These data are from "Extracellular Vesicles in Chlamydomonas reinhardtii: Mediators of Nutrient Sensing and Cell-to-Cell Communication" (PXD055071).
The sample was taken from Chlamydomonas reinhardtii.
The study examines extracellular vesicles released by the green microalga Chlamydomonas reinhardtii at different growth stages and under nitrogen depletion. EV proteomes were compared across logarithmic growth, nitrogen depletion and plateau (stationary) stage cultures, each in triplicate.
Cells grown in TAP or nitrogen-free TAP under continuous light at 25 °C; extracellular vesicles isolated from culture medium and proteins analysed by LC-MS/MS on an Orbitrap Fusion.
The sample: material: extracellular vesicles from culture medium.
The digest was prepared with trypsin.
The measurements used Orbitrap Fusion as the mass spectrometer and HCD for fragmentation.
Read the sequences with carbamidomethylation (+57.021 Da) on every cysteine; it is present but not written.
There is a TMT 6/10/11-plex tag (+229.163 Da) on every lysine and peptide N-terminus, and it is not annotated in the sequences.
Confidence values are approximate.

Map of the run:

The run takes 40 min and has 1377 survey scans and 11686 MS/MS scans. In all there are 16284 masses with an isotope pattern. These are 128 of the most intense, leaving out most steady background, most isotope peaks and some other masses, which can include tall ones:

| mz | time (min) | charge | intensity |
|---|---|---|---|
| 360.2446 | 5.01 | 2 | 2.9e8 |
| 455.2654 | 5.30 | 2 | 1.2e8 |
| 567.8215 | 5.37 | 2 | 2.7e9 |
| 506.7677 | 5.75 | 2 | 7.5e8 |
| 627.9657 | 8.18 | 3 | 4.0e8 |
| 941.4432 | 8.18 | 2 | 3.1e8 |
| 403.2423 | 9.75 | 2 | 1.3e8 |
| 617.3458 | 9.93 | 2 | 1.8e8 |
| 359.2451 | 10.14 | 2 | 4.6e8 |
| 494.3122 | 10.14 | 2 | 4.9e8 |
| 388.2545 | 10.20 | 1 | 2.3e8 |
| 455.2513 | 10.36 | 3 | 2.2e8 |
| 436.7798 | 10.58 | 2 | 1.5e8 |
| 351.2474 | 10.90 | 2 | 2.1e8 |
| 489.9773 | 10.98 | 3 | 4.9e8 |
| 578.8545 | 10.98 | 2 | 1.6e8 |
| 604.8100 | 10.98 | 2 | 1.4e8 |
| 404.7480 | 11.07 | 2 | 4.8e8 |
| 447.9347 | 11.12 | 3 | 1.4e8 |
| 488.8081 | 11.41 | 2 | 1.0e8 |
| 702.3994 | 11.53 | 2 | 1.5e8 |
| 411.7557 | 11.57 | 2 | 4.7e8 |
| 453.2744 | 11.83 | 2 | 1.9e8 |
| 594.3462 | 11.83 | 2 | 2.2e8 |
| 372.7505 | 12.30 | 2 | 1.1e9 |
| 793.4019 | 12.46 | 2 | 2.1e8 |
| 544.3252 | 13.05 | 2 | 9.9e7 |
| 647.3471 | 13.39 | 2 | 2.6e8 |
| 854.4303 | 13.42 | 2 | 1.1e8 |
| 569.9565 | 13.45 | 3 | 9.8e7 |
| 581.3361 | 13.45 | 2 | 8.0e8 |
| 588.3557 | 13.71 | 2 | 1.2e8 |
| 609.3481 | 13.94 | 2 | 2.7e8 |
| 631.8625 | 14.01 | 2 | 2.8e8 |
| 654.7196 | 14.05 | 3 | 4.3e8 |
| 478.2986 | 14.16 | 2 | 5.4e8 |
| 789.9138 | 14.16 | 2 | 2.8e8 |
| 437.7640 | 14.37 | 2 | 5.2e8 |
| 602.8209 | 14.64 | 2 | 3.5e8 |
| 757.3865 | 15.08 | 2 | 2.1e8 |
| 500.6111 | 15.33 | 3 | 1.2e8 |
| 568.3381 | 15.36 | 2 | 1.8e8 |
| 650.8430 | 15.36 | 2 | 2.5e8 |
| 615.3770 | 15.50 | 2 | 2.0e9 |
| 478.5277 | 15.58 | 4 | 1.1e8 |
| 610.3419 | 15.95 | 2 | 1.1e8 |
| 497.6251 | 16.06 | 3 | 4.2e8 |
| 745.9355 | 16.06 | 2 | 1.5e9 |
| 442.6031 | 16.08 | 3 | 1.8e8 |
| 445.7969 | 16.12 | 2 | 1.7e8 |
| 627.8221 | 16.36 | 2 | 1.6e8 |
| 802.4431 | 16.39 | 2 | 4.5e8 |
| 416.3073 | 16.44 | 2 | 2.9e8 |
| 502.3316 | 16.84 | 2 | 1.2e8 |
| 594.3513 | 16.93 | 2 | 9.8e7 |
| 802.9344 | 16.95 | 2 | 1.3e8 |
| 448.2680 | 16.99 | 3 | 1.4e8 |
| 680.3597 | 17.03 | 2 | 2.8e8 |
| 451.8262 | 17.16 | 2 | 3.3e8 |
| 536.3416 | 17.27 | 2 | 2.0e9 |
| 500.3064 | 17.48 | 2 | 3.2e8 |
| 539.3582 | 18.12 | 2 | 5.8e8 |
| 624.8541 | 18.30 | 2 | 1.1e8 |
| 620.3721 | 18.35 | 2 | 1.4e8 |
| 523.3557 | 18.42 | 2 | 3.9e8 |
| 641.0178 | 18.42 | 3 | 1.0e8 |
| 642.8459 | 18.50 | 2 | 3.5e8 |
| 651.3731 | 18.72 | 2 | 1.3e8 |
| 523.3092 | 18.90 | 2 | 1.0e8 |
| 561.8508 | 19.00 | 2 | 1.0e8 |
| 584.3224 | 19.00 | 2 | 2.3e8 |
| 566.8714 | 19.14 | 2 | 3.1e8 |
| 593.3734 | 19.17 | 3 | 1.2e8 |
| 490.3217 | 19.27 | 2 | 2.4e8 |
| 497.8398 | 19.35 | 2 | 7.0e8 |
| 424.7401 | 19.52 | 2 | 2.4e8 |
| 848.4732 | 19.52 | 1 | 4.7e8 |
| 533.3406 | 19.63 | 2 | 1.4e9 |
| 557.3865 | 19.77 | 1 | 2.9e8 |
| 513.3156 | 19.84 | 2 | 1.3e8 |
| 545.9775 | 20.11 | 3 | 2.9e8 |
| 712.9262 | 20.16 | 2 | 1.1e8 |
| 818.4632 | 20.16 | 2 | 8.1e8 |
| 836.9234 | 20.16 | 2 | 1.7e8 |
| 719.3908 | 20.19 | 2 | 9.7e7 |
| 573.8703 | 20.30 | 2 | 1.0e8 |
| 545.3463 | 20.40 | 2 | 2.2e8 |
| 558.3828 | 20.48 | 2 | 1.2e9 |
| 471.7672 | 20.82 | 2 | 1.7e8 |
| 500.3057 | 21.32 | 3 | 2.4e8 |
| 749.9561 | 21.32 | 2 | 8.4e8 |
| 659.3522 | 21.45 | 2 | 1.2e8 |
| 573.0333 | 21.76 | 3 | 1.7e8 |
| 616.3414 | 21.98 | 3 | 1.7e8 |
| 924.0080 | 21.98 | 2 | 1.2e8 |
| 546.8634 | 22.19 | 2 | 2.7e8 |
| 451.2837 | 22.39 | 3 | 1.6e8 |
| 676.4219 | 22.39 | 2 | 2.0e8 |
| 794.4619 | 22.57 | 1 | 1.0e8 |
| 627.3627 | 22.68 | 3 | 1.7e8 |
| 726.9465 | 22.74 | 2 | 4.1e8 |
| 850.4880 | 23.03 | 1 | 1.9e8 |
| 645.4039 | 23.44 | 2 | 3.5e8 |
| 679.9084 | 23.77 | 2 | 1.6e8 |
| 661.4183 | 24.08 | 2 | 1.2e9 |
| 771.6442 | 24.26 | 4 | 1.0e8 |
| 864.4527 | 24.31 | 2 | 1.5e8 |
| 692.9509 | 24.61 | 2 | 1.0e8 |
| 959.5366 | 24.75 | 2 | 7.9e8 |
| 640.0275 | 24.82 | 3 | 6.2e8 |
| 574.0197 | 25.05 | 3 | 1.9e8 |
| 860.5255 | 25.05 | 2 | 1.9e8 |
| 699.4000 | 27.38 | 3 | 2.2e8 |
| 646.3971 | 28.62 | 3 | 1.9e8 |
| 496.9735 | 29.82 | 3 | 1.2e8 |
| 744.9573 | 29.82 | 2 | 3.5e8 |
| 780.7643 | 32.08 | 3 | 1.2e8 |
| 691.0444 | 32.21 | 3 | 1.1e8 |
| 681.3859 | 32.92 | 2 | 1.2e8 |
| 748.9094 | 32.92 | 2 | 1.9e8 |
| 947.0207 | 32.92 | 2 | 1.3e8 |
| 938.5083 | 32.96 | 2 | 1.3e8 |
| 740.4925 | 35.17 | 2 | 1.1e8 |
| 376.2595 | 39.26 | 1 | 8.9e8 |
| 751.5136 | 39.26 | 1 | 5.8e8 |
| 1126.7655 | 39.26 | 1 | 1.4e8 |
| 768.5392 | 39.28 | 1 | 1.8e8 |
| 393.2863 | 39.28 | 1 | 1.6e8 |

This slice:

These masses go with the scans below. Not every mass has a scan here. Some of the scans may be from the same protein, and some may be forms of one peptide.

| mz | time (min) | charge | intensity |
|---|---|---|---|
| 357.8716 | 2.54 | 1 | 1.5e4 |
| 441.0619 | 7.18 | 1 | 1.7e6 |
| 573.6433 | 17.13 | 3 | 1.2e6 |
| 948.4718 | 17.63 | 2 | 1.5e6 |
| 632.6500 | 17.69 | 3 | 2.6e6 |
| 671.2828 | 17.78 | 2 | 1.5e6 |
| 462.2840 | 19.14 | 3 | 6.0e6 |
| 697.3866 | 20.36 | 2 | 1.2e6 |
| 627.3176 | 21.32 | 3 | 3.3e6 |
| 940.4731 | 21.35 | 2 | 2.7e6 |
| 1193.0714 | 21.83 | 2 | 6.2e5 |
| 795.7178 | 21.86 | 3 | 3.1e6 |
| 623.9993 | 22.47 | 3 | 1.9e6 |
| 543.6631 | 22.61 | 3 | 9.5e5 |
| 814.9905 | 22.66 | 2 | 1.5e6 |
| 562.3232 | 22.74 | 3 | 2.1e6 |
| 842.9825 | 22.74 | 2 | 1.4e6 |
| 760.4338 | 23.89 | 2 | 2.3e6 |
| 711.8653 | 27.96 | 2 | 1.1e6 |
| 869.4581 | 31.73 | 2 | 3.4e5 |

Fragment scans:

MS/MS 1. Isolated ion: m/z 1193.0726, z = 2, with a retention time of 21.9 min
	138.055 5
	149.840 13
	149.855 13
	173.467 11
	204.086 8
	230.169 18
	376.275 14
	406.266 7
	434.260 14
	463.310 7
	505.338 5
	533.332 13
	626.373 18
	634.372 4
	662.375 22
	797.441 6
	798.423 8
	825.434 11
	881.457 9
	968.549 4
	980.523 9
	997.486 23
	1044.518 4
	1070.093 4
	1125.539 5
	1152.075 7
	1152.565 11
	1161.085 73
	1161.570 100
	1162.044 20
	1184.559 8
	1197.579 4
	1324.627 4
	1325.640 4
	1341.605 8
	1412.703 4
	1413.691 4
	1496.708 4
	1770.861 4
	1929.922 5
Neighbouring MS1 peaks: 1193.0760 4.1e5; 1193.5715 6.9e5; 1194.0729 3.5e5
Labelled peaks: y1 376.275, y2 463.310, y3 626.373, y5 798.423, y7 1044.518, b2 434.260, b3 533.332, b4 662.375, b5 825.434, b7 997.486, b8 1125.539, b10 1341.605, y6-CH4SO 881.457, y7-CH4SO 980.523, y12-CH4SO 1496.708, a2 406.266, a3 505.338, a5 797.441, precursor-NH3++ 1184.559, tag ion 230.169
Putative peptide: GFVEYGDQTDVM(+15.99)GDYSK (99%)
Source protein: Peptidase M11 gametolysin domain-containing protein (CHLRE_09g393700v5, A8IZV1)

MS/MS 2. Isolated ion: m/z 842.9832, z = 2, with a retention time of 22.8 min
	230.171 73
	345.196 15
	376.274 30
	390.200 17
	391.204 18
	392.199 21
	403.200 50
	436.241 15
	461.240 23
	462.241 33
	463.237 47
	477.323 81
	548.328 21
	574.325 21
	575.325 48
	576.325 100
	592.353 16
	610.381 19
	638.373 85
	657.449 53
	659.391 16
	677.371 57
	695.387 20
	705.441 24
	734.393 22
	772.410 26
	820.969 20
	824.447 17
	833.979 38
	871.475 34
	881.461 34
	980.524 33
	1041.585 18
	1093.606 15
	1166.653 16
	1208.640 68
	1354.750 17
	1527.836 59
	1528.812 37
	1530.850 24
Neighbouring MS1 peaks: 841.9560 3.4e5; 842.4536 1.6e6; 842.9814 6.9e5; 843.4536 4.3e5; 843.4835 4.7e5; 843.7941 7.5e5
Labelled peaks: y1 376.274, y2 477.323, y3 592.353, y4 705.441, y9 1166.653, y11 1354.750, b4 576.325, b6 734.393, b7 881.461, b8 980.524, b9 1093.606, b10 1208.640, y3-NH3 575.325, a4 548.328, precursor-H2O++ 833.979, tag ion 230.171
Putative peptide: TSTGSAFVLDTK (99%)
Source protein: Protease Do-like PDZ domain-containing protein (CHLRE_14g617600v5, A8HNV3)

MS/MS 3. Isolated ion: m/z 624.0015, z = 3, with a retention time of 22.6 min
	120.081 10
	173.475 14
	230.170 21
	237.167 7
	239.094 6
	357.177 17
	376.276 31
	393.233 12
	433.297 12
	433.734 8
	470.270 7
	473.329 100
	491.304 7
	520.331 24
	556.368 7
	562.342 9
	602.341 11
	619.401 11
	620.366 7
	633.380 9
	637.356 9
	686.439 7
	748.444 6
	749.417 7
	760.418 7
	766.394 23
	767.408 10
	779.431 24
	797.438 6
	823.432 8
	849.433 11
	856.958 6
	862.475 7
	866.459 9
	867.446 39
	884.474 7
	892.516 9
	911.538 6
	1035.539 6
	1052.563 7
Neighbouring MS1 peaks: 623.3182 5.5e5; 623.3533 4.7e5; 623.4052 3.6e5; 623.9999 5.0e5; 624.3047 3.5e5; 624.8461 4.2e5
Labelled peaks: y1 376.276, y2 473.329, y2++ 237.167, y3 620.366, b1 393.233, b3 637.356, b4 766.394, b5 867.446, b7 1035.539, y3-CH4SO 556.368, y5-H2O 760.418, b5-H2O 849.433, imm F 120.081, tag ion 230.170
Putative peptide: YPFETPAGSAM(+15.99)PK (99%)
Source protein: Protein kinase domain-containing protein (CHLRE_11g481000v5, A0A2K3D8P8)

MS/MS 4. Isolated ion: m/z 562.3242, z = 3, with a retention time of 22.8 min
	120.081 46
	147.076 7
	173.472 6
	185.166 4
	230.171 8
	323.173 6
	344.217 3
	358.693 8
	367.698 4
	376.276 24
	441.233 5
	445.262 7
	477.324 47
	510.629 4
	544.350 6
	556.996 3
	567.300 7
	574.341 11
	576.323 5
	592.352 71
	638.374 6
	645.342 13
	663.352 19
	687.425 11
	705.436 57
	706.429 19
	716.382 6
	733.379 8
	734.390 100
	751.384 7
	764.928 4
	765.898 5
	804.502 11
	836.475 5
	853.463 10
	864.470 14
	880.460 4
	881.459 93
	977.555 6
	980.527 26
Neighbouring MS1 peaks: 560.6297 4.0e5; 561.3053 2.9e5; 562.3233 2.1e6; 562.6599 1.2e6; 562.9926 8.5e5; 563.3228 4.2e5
Same neutral mass as scan 2, at another charge and at about the same time. The peaks in common include scan 2's b4, b6, b7, b8, y1, y2, y3 and y4.
Labelled peaks: y1 376.276, y2 477.324, y3 592.352, y4 705.436, y5 804.502, b4 576.323, b5 663.352, b6 734.390, b7 881.459, b8 980.527, y3-H2O 574.341, y4-H2O 687.425, y4-H2O++ 344.217, b5-H2O 645.342, b6-H2O 716.382, a7 853.463, imm F 120.081, tag ion 230.171
Putative peptide: TSTGSAFVLDTK (99%)
Source protein: Protease Do-like PDZ domain-containing protein (CHLRE_14g617600v5, A8HNV3)

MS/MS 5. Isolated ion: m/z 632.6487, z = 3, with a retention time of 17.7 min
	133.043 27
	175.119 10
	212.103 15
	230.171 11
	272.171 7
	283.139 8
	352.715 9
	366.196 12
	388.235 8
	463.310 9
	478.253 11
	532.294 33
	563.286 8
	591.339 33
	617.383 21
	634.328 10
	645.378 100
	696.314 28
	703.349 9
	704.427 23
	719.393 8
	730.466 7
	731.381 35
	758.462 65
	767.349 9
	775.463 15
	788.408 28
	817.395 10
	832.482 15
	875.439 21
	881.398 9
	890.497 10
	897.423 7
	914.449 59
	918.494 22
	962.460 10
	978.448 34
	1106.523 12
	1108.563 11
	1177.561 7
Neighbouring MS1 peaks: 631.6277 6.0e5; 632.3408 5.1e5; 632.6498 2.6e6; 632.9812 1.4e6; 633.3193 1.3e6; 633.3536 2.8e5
Labelled peaks: y1 175.119, y5 696.314, y6 767.349, y7 881.398, y8 978.448, b4 532.294, b5 645.378, b6 758.462, b7 918.494, y6-CH4SO 703.349, y7-CH4SO 817.395, y8-CH4SO 914.449, a5 617.383, a6 730.466, a7 890.497, int PN 212.103, int PNA 283.139, imm C(cam) 133.043, tag ion 230.171
Putative peptide: ASSGLLCPNAPNM(+15.99)YR (99%)
Source protein: Peptidase M11 gametolysin domain-containing protein (CHLRE_09g393700v5, A8IZV1)

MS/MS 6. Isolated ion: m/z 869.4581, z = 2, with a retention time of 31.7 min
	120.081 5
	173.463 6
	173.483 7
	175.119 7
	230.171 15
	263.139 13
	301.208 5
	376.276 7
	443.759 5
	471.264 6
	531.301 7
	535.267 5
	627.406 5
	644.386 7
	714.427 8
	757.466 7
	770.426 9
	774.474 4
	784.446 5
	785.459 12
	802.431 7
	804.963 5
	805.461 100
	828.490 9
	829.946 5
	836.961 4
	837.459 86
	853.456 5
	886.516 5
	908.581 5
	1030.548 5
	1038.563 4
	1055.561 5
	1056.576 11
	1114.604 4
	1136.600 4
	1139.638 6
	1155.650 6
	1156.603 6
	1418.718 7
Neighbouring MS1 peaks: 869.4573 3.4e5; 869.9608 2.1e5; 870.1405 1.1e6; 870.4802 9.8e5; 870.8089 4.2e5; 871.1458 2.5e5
Labelled peaks: y1 175.119, y4 535.267, b1 301.208, b3 531.301, b4 644.386, b5 757.466, precursor-CH4SO++ 837.459, tag ion 230.171
Putative peptide: ATEILAM(+15.99)LDNM(+15.99)VR (90%)
Source protein: Protein kinase domain-containing protein (CHLRE_11g481000v5, A0A2K3D8P8)

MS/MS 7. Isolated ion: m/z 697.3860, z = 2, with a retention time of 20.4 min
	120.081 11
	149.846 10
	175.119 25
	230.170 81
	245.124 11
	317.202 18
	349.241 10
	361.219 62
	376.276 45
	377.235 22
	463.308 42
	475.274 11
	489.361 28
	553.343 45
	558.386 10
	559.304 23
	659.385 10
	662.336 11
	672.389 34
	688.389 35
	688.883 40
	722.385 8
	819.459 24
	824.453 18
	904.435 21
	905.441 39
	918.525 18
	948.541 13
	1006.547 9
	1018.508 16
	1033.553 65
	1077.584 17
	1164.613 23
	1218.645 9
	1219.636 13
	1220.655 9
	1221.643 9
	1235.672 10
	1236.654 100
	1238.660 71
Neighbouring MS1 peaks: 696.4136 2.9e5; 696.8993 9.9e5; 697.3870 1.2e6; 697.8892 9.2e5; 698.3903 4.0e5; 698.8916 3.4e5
Labelled peaks: y1 175.119, y3 361.219, y6 722.385, b1 317.202, b3 559.304, b4 672.389, b5 819.459, b6 918.525, b7 1033.553, y2-NH3 245.124, precursor-H2O++ 688.389, imm F 120.081, tag ion 230.170
Putative peptide: SNQLFVDVSR (99%)
Source protein: Pherophorin domain-containing protein (CHLRE_04g232202v5, A0A2K3DV10)

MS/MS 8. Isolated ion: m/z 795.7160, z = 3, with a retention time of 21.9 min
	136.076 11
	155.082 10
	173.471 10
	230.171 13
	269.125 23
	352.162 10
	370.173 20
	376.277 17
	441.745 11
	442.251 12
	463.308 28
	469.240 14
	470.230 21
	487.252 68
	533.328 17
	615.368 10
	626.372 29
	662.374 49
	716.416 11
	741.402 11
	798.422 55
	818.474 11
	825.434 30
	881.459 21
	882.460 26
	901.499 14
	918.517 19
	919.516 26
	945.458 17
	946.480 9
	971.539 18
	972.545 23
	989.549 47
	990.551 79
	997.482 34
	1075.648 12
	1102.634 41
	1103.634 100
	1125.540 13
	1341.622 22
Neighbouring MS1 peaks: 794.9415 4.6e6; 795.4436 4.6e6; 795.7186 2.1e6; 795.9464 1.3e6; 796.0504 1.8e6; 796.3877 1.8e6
The same neutral mass as scan 1, at another charge and at about the same time. The peaks in common include scan 1's b5, b7, b8, b10, y1, y2, y3 and y5.
Labelled peaks: y1 376.277, y2 463.308, y3 626.372, y4 741.402, y5 798.422, y6 945.458, b3 533.328, b4 662.374, b5 825.434, b6 882.460, b7 997.482, b8 1125.540, b10 1341.622, y6-CH4SO 881.459, imm Y 136.076, tag ion 230.171
Putative peptide: GFVEYGDQTDVM(+15.99)GDYSK (99%)
Source protein: Peptidase M11 gametolysin domain-containing protein (CHLRE_09g393700v5, A8IZV1)

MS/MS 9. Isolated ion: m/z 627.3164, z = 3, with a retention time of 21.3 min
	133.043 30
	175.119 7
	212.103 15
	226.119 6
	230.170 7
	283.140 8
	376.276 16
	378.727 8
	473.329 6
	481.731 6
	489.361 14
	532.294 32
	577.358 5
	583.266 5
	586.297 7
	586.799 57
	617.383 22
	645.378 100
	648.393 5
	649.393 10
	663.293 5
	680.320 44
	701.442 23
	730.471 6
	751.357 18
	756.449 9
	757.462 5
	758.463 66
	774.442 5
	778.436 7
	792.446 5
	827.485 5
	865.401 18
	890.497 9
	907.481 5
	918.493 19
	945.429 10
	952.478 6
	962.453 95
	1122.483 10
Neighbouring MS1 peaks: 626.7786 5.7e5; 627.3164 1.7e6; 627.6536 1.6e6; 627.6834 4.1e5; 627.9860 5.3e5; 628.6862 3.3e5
Against scan 5, this peptide measures about 16.00 Da lighter. The peaks in common include scan 5's b4, b5, b6, b7 and y1. Shifted by that mass: scan 5's y5 to 680.320, y6 to 751.357, y7 to 865.401, y8 to 962.453.
Labelled peaks: y1 175.119, y4 583.266, y5 680.320, y6 751.357, y7 865.401, y8 962.453, y8++ 481.731, y9 1122.483, b4 532.294, b5 645.378, b6 758.463, b7 918.493, y5-NH3 663.293, y8-NH3 945.429, a5 617.383, a6 730.471, a7 890.497, int PN 212.103, int PNA 283.140, imm C(cam) 133.043, tag ion 230.170
Putative peptide: ASSGLLCPNAPNMYR (99%)
Source protein: Peptidase M11 gametolysin domain-containing protein (CHLRE_09g393700v5, A8IZV1)

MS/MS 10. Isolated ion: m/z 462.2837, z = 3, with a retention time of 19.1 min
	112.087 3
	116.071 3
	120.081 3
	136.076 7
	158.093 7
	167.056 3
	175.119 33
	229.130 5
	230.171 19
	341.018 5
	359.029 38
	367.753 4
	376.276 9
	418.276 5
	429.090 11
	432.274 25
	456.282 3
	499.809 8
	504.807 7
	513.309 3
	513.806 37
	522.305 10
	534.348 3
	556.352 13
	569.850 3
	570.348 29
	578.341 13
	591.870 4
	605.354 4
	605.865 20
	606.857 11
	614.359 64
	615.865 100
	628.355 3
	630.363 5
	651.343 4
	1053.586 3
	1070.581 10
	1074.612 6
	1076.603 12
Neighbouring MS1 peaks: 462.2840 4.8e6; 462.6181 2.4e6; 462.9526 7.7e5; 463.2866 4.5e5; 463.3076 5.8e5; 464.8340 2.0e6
Labelled peaks: y1 175.119, y4 522.305, y5 651.343, y6++ 504.807, b2++ 367.753, b3++ 432.274, b4++ 513.806, b5++ 570.348, b6++ 605.865, y1-NH3 158.093, y2-NH3 229.130, precursor-H2O+++ 456.282, imm R-NH3 112.087, imm F 120.081, imm Y 136.076, tag ion 230.171
Putative peptide: FKEYLAR (99%)
Source protein: Uncharacterized protein (CHLRE_02g079300v5, A8IAJ1)

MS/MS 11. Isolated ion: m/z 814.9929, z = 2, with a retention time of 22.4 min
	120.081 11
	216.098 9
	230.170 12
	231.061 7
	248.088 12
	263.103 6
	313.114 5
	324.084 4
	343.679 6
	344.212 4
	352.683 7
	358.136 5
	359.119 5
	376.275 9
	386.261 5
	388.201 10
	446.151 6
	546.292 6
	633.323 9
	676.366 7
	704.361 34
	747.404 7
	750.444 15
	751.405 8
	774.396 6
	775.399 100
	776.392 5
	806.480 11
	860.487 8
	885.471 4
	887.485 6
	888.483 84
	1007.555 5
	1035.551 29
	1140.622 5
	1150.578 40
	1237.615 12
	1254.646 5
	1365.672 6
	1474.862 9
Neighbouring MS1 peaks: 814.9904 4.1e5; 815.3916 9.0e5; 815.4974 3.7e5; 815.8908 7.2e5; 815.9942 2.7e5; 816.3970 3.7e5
Labelled peaks: y1 376.275, b1 344.212, b6 885.471, b9 1140.622, precursor-NH3++ 806.480, tag ion 230.170
Putative peptide: NLQNGELAAIK (90%)
Source protein: Protein kinase domain-containing protein (CHLRE_11g481000v5, A0A2K3D8P8)

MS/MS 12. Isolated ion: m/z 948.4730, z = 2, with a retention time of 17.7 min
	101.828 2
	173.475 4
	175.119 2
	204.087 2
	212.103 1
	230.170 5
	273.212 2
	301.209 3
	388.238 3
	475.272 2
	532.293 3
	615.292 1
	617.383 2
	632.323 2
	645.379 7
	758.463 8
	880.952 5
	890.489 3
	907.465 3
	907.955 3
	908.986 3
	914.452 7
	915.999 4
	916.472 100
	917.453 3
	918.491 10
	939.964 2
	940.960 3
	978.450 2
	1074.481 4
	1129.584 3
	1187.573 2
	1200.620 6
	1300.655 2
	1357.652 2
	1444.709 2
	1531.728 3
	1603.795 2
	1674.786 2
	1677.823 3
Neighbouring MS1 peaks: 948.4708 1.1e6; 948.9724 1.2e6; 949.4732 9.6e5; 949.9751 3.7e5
The same neutral mass as scan 5, in a different charge state and at about the same time. Shared peaks include scan 5's b4, b5, b6, b7, y1 and y8.
Labelled peaks: y1 175.119, y8 978.450, b1 301.209, b2 388.238, b3 475.272, b4 532.293, b5 645.379, b6 758.463, b7 918.491, b9 1129.584, b10 1200.620, y8-CH4SO 914.452, y9-CH4SO 1074.481, y11-CH4SO 1300.655, y13-CH4SO 1444.709, y14-CH4SO 1531.728, a1 273.212, a5 617.383, precursor-CH4SO++ 916.472, precursor-NH3++ 939.964, tag ion 230.170
Putative peptide: ASSGLLCPNAPNM(+15.99)YR (99%)
Source protein: Peptidase M11 gametolysin domain-containing protein (CHLRE_09g393700v5, A8IZV1)

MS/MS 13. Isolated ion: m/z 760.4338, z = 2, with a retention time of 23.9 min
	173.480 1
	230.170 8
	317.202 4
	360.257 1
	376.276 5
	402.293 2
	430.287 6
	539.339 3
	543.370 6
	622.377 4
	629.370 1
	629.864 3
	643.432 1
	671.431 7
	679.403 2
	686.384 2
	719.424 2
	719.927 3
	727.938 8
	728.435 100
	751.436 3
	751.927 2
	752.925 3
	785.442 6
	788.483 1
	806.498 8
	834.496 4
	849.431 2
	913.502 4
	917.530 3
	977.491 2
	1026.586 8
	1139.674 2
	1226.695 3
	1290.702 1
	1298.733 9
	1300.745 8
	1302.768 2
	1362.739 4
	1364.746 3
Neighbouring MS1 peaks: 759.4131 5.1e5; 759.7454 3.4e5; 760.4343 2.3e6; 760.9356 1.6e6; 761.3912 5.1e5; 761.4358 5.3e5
Labelled peaks: y1 376.276, y2 539.339, y3 686.384, y4 849.431, y5 977.491, b1 317.202, b2 430.287, b3 543.370, b4 671.431, b5 834.496, y3-CH4SO 622.377, y4-CH4SO 785.442, y5-CH4SO 913.502, y6-CH4SO 1026.586, y7-CH4SO 1139.674, b6-CH4SO 917.530, a2 402.293, a4 643.432, a5 806.498, precursor-CH4SO++ 728.435, precursor-H2O++ 751.436, precursor-NH3++ 751.927, tag ion 230.170
Putative peptide: SLLQYM(+15.99)YK (99%)
Source protein: 30S ribosomal protein S15 (CHLRE_06g264300v5, A8HWZ8)

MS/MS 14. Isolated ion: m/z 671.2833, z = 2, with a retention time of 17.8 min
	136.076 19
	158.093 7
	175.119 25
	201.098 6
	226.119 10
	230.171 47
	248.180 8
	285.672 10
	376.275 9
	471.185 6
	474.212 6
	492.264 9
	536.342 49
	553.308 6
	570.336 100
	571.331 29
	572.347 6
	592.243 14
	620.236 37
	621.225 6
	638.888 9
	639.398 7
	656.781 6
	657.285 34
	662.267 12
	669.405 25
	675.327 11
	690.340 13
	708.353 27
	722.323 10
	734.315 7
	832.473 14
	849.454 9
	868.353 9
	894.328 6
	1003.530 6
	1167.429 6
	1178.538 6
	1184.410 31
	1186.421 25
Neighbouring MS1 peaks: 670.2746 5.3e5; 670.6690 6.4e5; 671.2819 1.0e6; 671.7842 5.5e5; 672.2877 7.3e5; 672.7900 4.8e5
Labelled peaks: -
Putative peptide: no reliable match

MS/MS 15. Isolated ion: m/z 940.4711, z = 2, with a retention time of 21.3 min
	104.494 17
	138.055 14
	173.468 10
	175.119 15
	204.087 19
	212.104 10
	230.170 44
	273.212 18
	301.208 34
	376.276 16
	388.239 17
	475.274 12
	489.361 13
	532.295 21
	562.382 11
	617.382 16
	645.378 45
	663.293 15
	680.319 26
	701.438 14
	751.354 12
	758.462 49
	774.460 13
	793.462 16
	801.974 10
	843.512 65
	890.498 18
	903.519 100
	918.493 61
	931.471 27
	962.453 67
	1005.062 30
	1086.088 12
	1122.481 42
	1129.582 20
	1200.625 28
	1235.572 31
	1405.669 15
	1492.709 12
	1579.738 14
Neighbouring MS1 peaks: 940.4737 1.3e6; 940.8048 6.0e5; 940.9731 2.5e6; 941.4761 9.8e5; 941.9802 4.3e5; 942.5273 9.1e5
Same neutral mass as scan 9, in a different charge state and at about the same time. Recurring here: that scan's b5, b6, b7, y1, y5, y6, y8 and y9.
Labelled peaks: y1 175.119, y5 680.319, y6 751.354, y8 962.453, y9 1122.481, y10 1235.572, y12 1405.669, y13 1492.709, y14 1579.738, b1 301.208, b2 388.239, b3 475.274, b4 532.295, b5 645.378, b6 758.462, b7 918.493, b9 1129.582, b10 1200.625, y5-NH3 663.293, a1 273.212, a5 617.382, a7 890.498, precursor-H2O++ 931.471, int PN 212.104, tag ion 230.170
Putative peptide: ASSGLLCPNAPNMYR (99%)
Source protein: Peptidase M11 gametolysin domain-containing protein (CHLRE_09g393700v5, A8IZV1)

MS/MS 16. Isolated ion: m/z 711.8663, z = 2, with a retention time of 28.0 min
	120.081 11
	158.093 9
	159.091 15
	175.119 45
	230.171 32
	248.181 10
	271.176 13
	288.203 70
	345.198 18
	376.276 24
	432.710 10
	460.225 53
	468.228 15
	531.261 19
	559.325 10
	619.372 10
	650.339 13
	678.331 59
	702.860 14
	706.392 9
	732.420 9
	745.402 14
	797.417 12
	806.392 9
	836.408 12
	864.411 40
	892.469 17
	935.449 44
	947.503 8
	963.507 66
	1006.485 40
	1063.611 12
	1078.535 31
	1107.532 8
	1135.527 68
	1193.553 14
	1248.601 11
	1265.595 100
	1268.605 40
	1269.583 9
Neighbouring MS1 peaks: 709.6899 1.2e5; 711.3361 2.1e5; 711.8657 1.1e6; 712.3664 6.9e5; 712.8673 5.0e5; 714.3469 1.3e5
Labelled peaks: y1 175.119, y2 288.203, y5 559.325, y6 745.402, y7 892.469, y8 963.507, y9 1078.535, b1 345.198, b2 460.225, b3 531.261, b4 678.331, b5 864.411, b6 935.449, b7 1006.485, b8 1135.527, b9 1248.601, y1-NH3 158.093, y2-NH3 271.176, a4 650.339, a8 1107.532, precursor-H2O++ 702.860, imm F 120.081, imm W 159.091, tag ion 230.171
Putative peptide: DDAFWAAELR (99%)
Source protein: Protease Do-like PDZ domain-containing protein (CHLRE_14g617600v5, A8HNV3)

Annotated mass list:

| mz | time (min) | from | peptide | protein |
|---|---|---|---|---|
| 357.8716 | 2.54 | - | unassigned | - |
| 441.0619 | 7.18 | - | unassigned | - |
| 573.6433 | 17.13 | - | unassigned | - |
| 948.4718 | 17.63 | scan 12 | ASSGLLCPNAPNM(+15.99)YR | Peptidase M11 gametolysin domain-containing protein (A8IZV1) |
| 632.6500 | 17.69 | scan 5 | ASSGLLCPNAPNM(+15.99)YR | Peptidase M11 gametolysin domain-containing protein (A8IZV1) |
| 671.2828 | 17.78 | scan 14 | unassigned | - |
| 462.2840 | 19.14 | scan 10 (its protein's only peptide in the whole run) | FKEYLAR | Uncharacterized protein (A8IAJ1) (rests on one peptide) |
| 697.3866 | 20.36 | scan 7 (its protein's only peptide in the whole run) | SNQLFVDVSR | Pherophorin domain-containing protein (A0A2K3DV10) (rests on one peptide) |
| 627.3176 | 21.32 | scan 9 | ASSGLLCPNAPNMYR | Peptidase M11 gametolysin domain-containing protein (A8IZV1) |
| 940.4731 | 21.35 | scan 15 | ASSGLLCPNAPNMYR | Peptidase M11 gametolysin domain-containing protein (A8IZV1) |
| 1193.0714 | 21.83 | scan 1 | GFVEYGDQTDVM(+15.99)GDYSK | Peptidase M11 gametolysin domain-containing protein (A8IZV1) |
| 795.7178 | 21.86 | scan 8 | GFVEYGDQTDVM(+15.99)GDYSK | Peptidase M11 gametolysin domain-containing protein (A8IZV1) |
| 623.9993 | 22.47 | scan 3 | YPFETPAGSAM(+15.99)PK | Protein kinase domain-containing protein (A0A2K3D8P8) |
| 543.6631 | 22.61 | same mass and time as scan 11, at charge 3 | NLQNGELAAIK | Protein kinase domain-containing protein (A0A2K3D8P8) |
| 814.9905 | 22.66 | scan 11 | NLQNGELAAIK | Protein kinase domain-containing protein (A0A2K3D8P8) |
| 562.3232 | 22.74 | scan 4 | TSTGSAFVLDTK | Protease Do-like PDZ domain-containing protein (A8HNV3) |
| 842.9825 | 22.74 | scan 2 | TSTGSAFVLDTK | Protease Do-like PDZ domain-containing protein (A8HNV3) |
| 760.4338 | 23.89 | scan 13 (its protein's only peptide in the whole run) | SLLQYM(+15.99)YK | 30S ribosomal protein S15 (A8HWZ8) (rests on one peptide) |
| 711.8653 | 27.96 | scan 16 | DDAFWAAELR | Protease Do-like PDZ domain-containing protein (A8HNV3) |
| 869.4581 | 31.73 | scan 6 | ATEILAM(+15.99)LDNM(+15.99)VR | Protein kinase domain-containing protein (A0A2K3D8P8) |

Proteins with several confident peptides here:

- Scans 1, 5, 8, 9, 12 and 15: 2 peptides of Peptidase M11 gametolysin domain-containing protein (CHLRE_09g393700v5, A8IZV1). These scans cover residues 417-448 of its 647 residues.
- Scans 2, 4 and 16: 2 peptides of Protease Do-like PDZ domain-containing protein (CHLRE_14g617600v5, A8HNV3). These scans cover residues 141-152 and 200-209 of its 619 residues.
- Scans 3, 6 and 11: 3 peptides of Protein kinase domain-containing protein (CHLRE_11g481000v5, A0A2K3D8P8). These scans cover residues 33-43 and 211-236 of its 365 residues.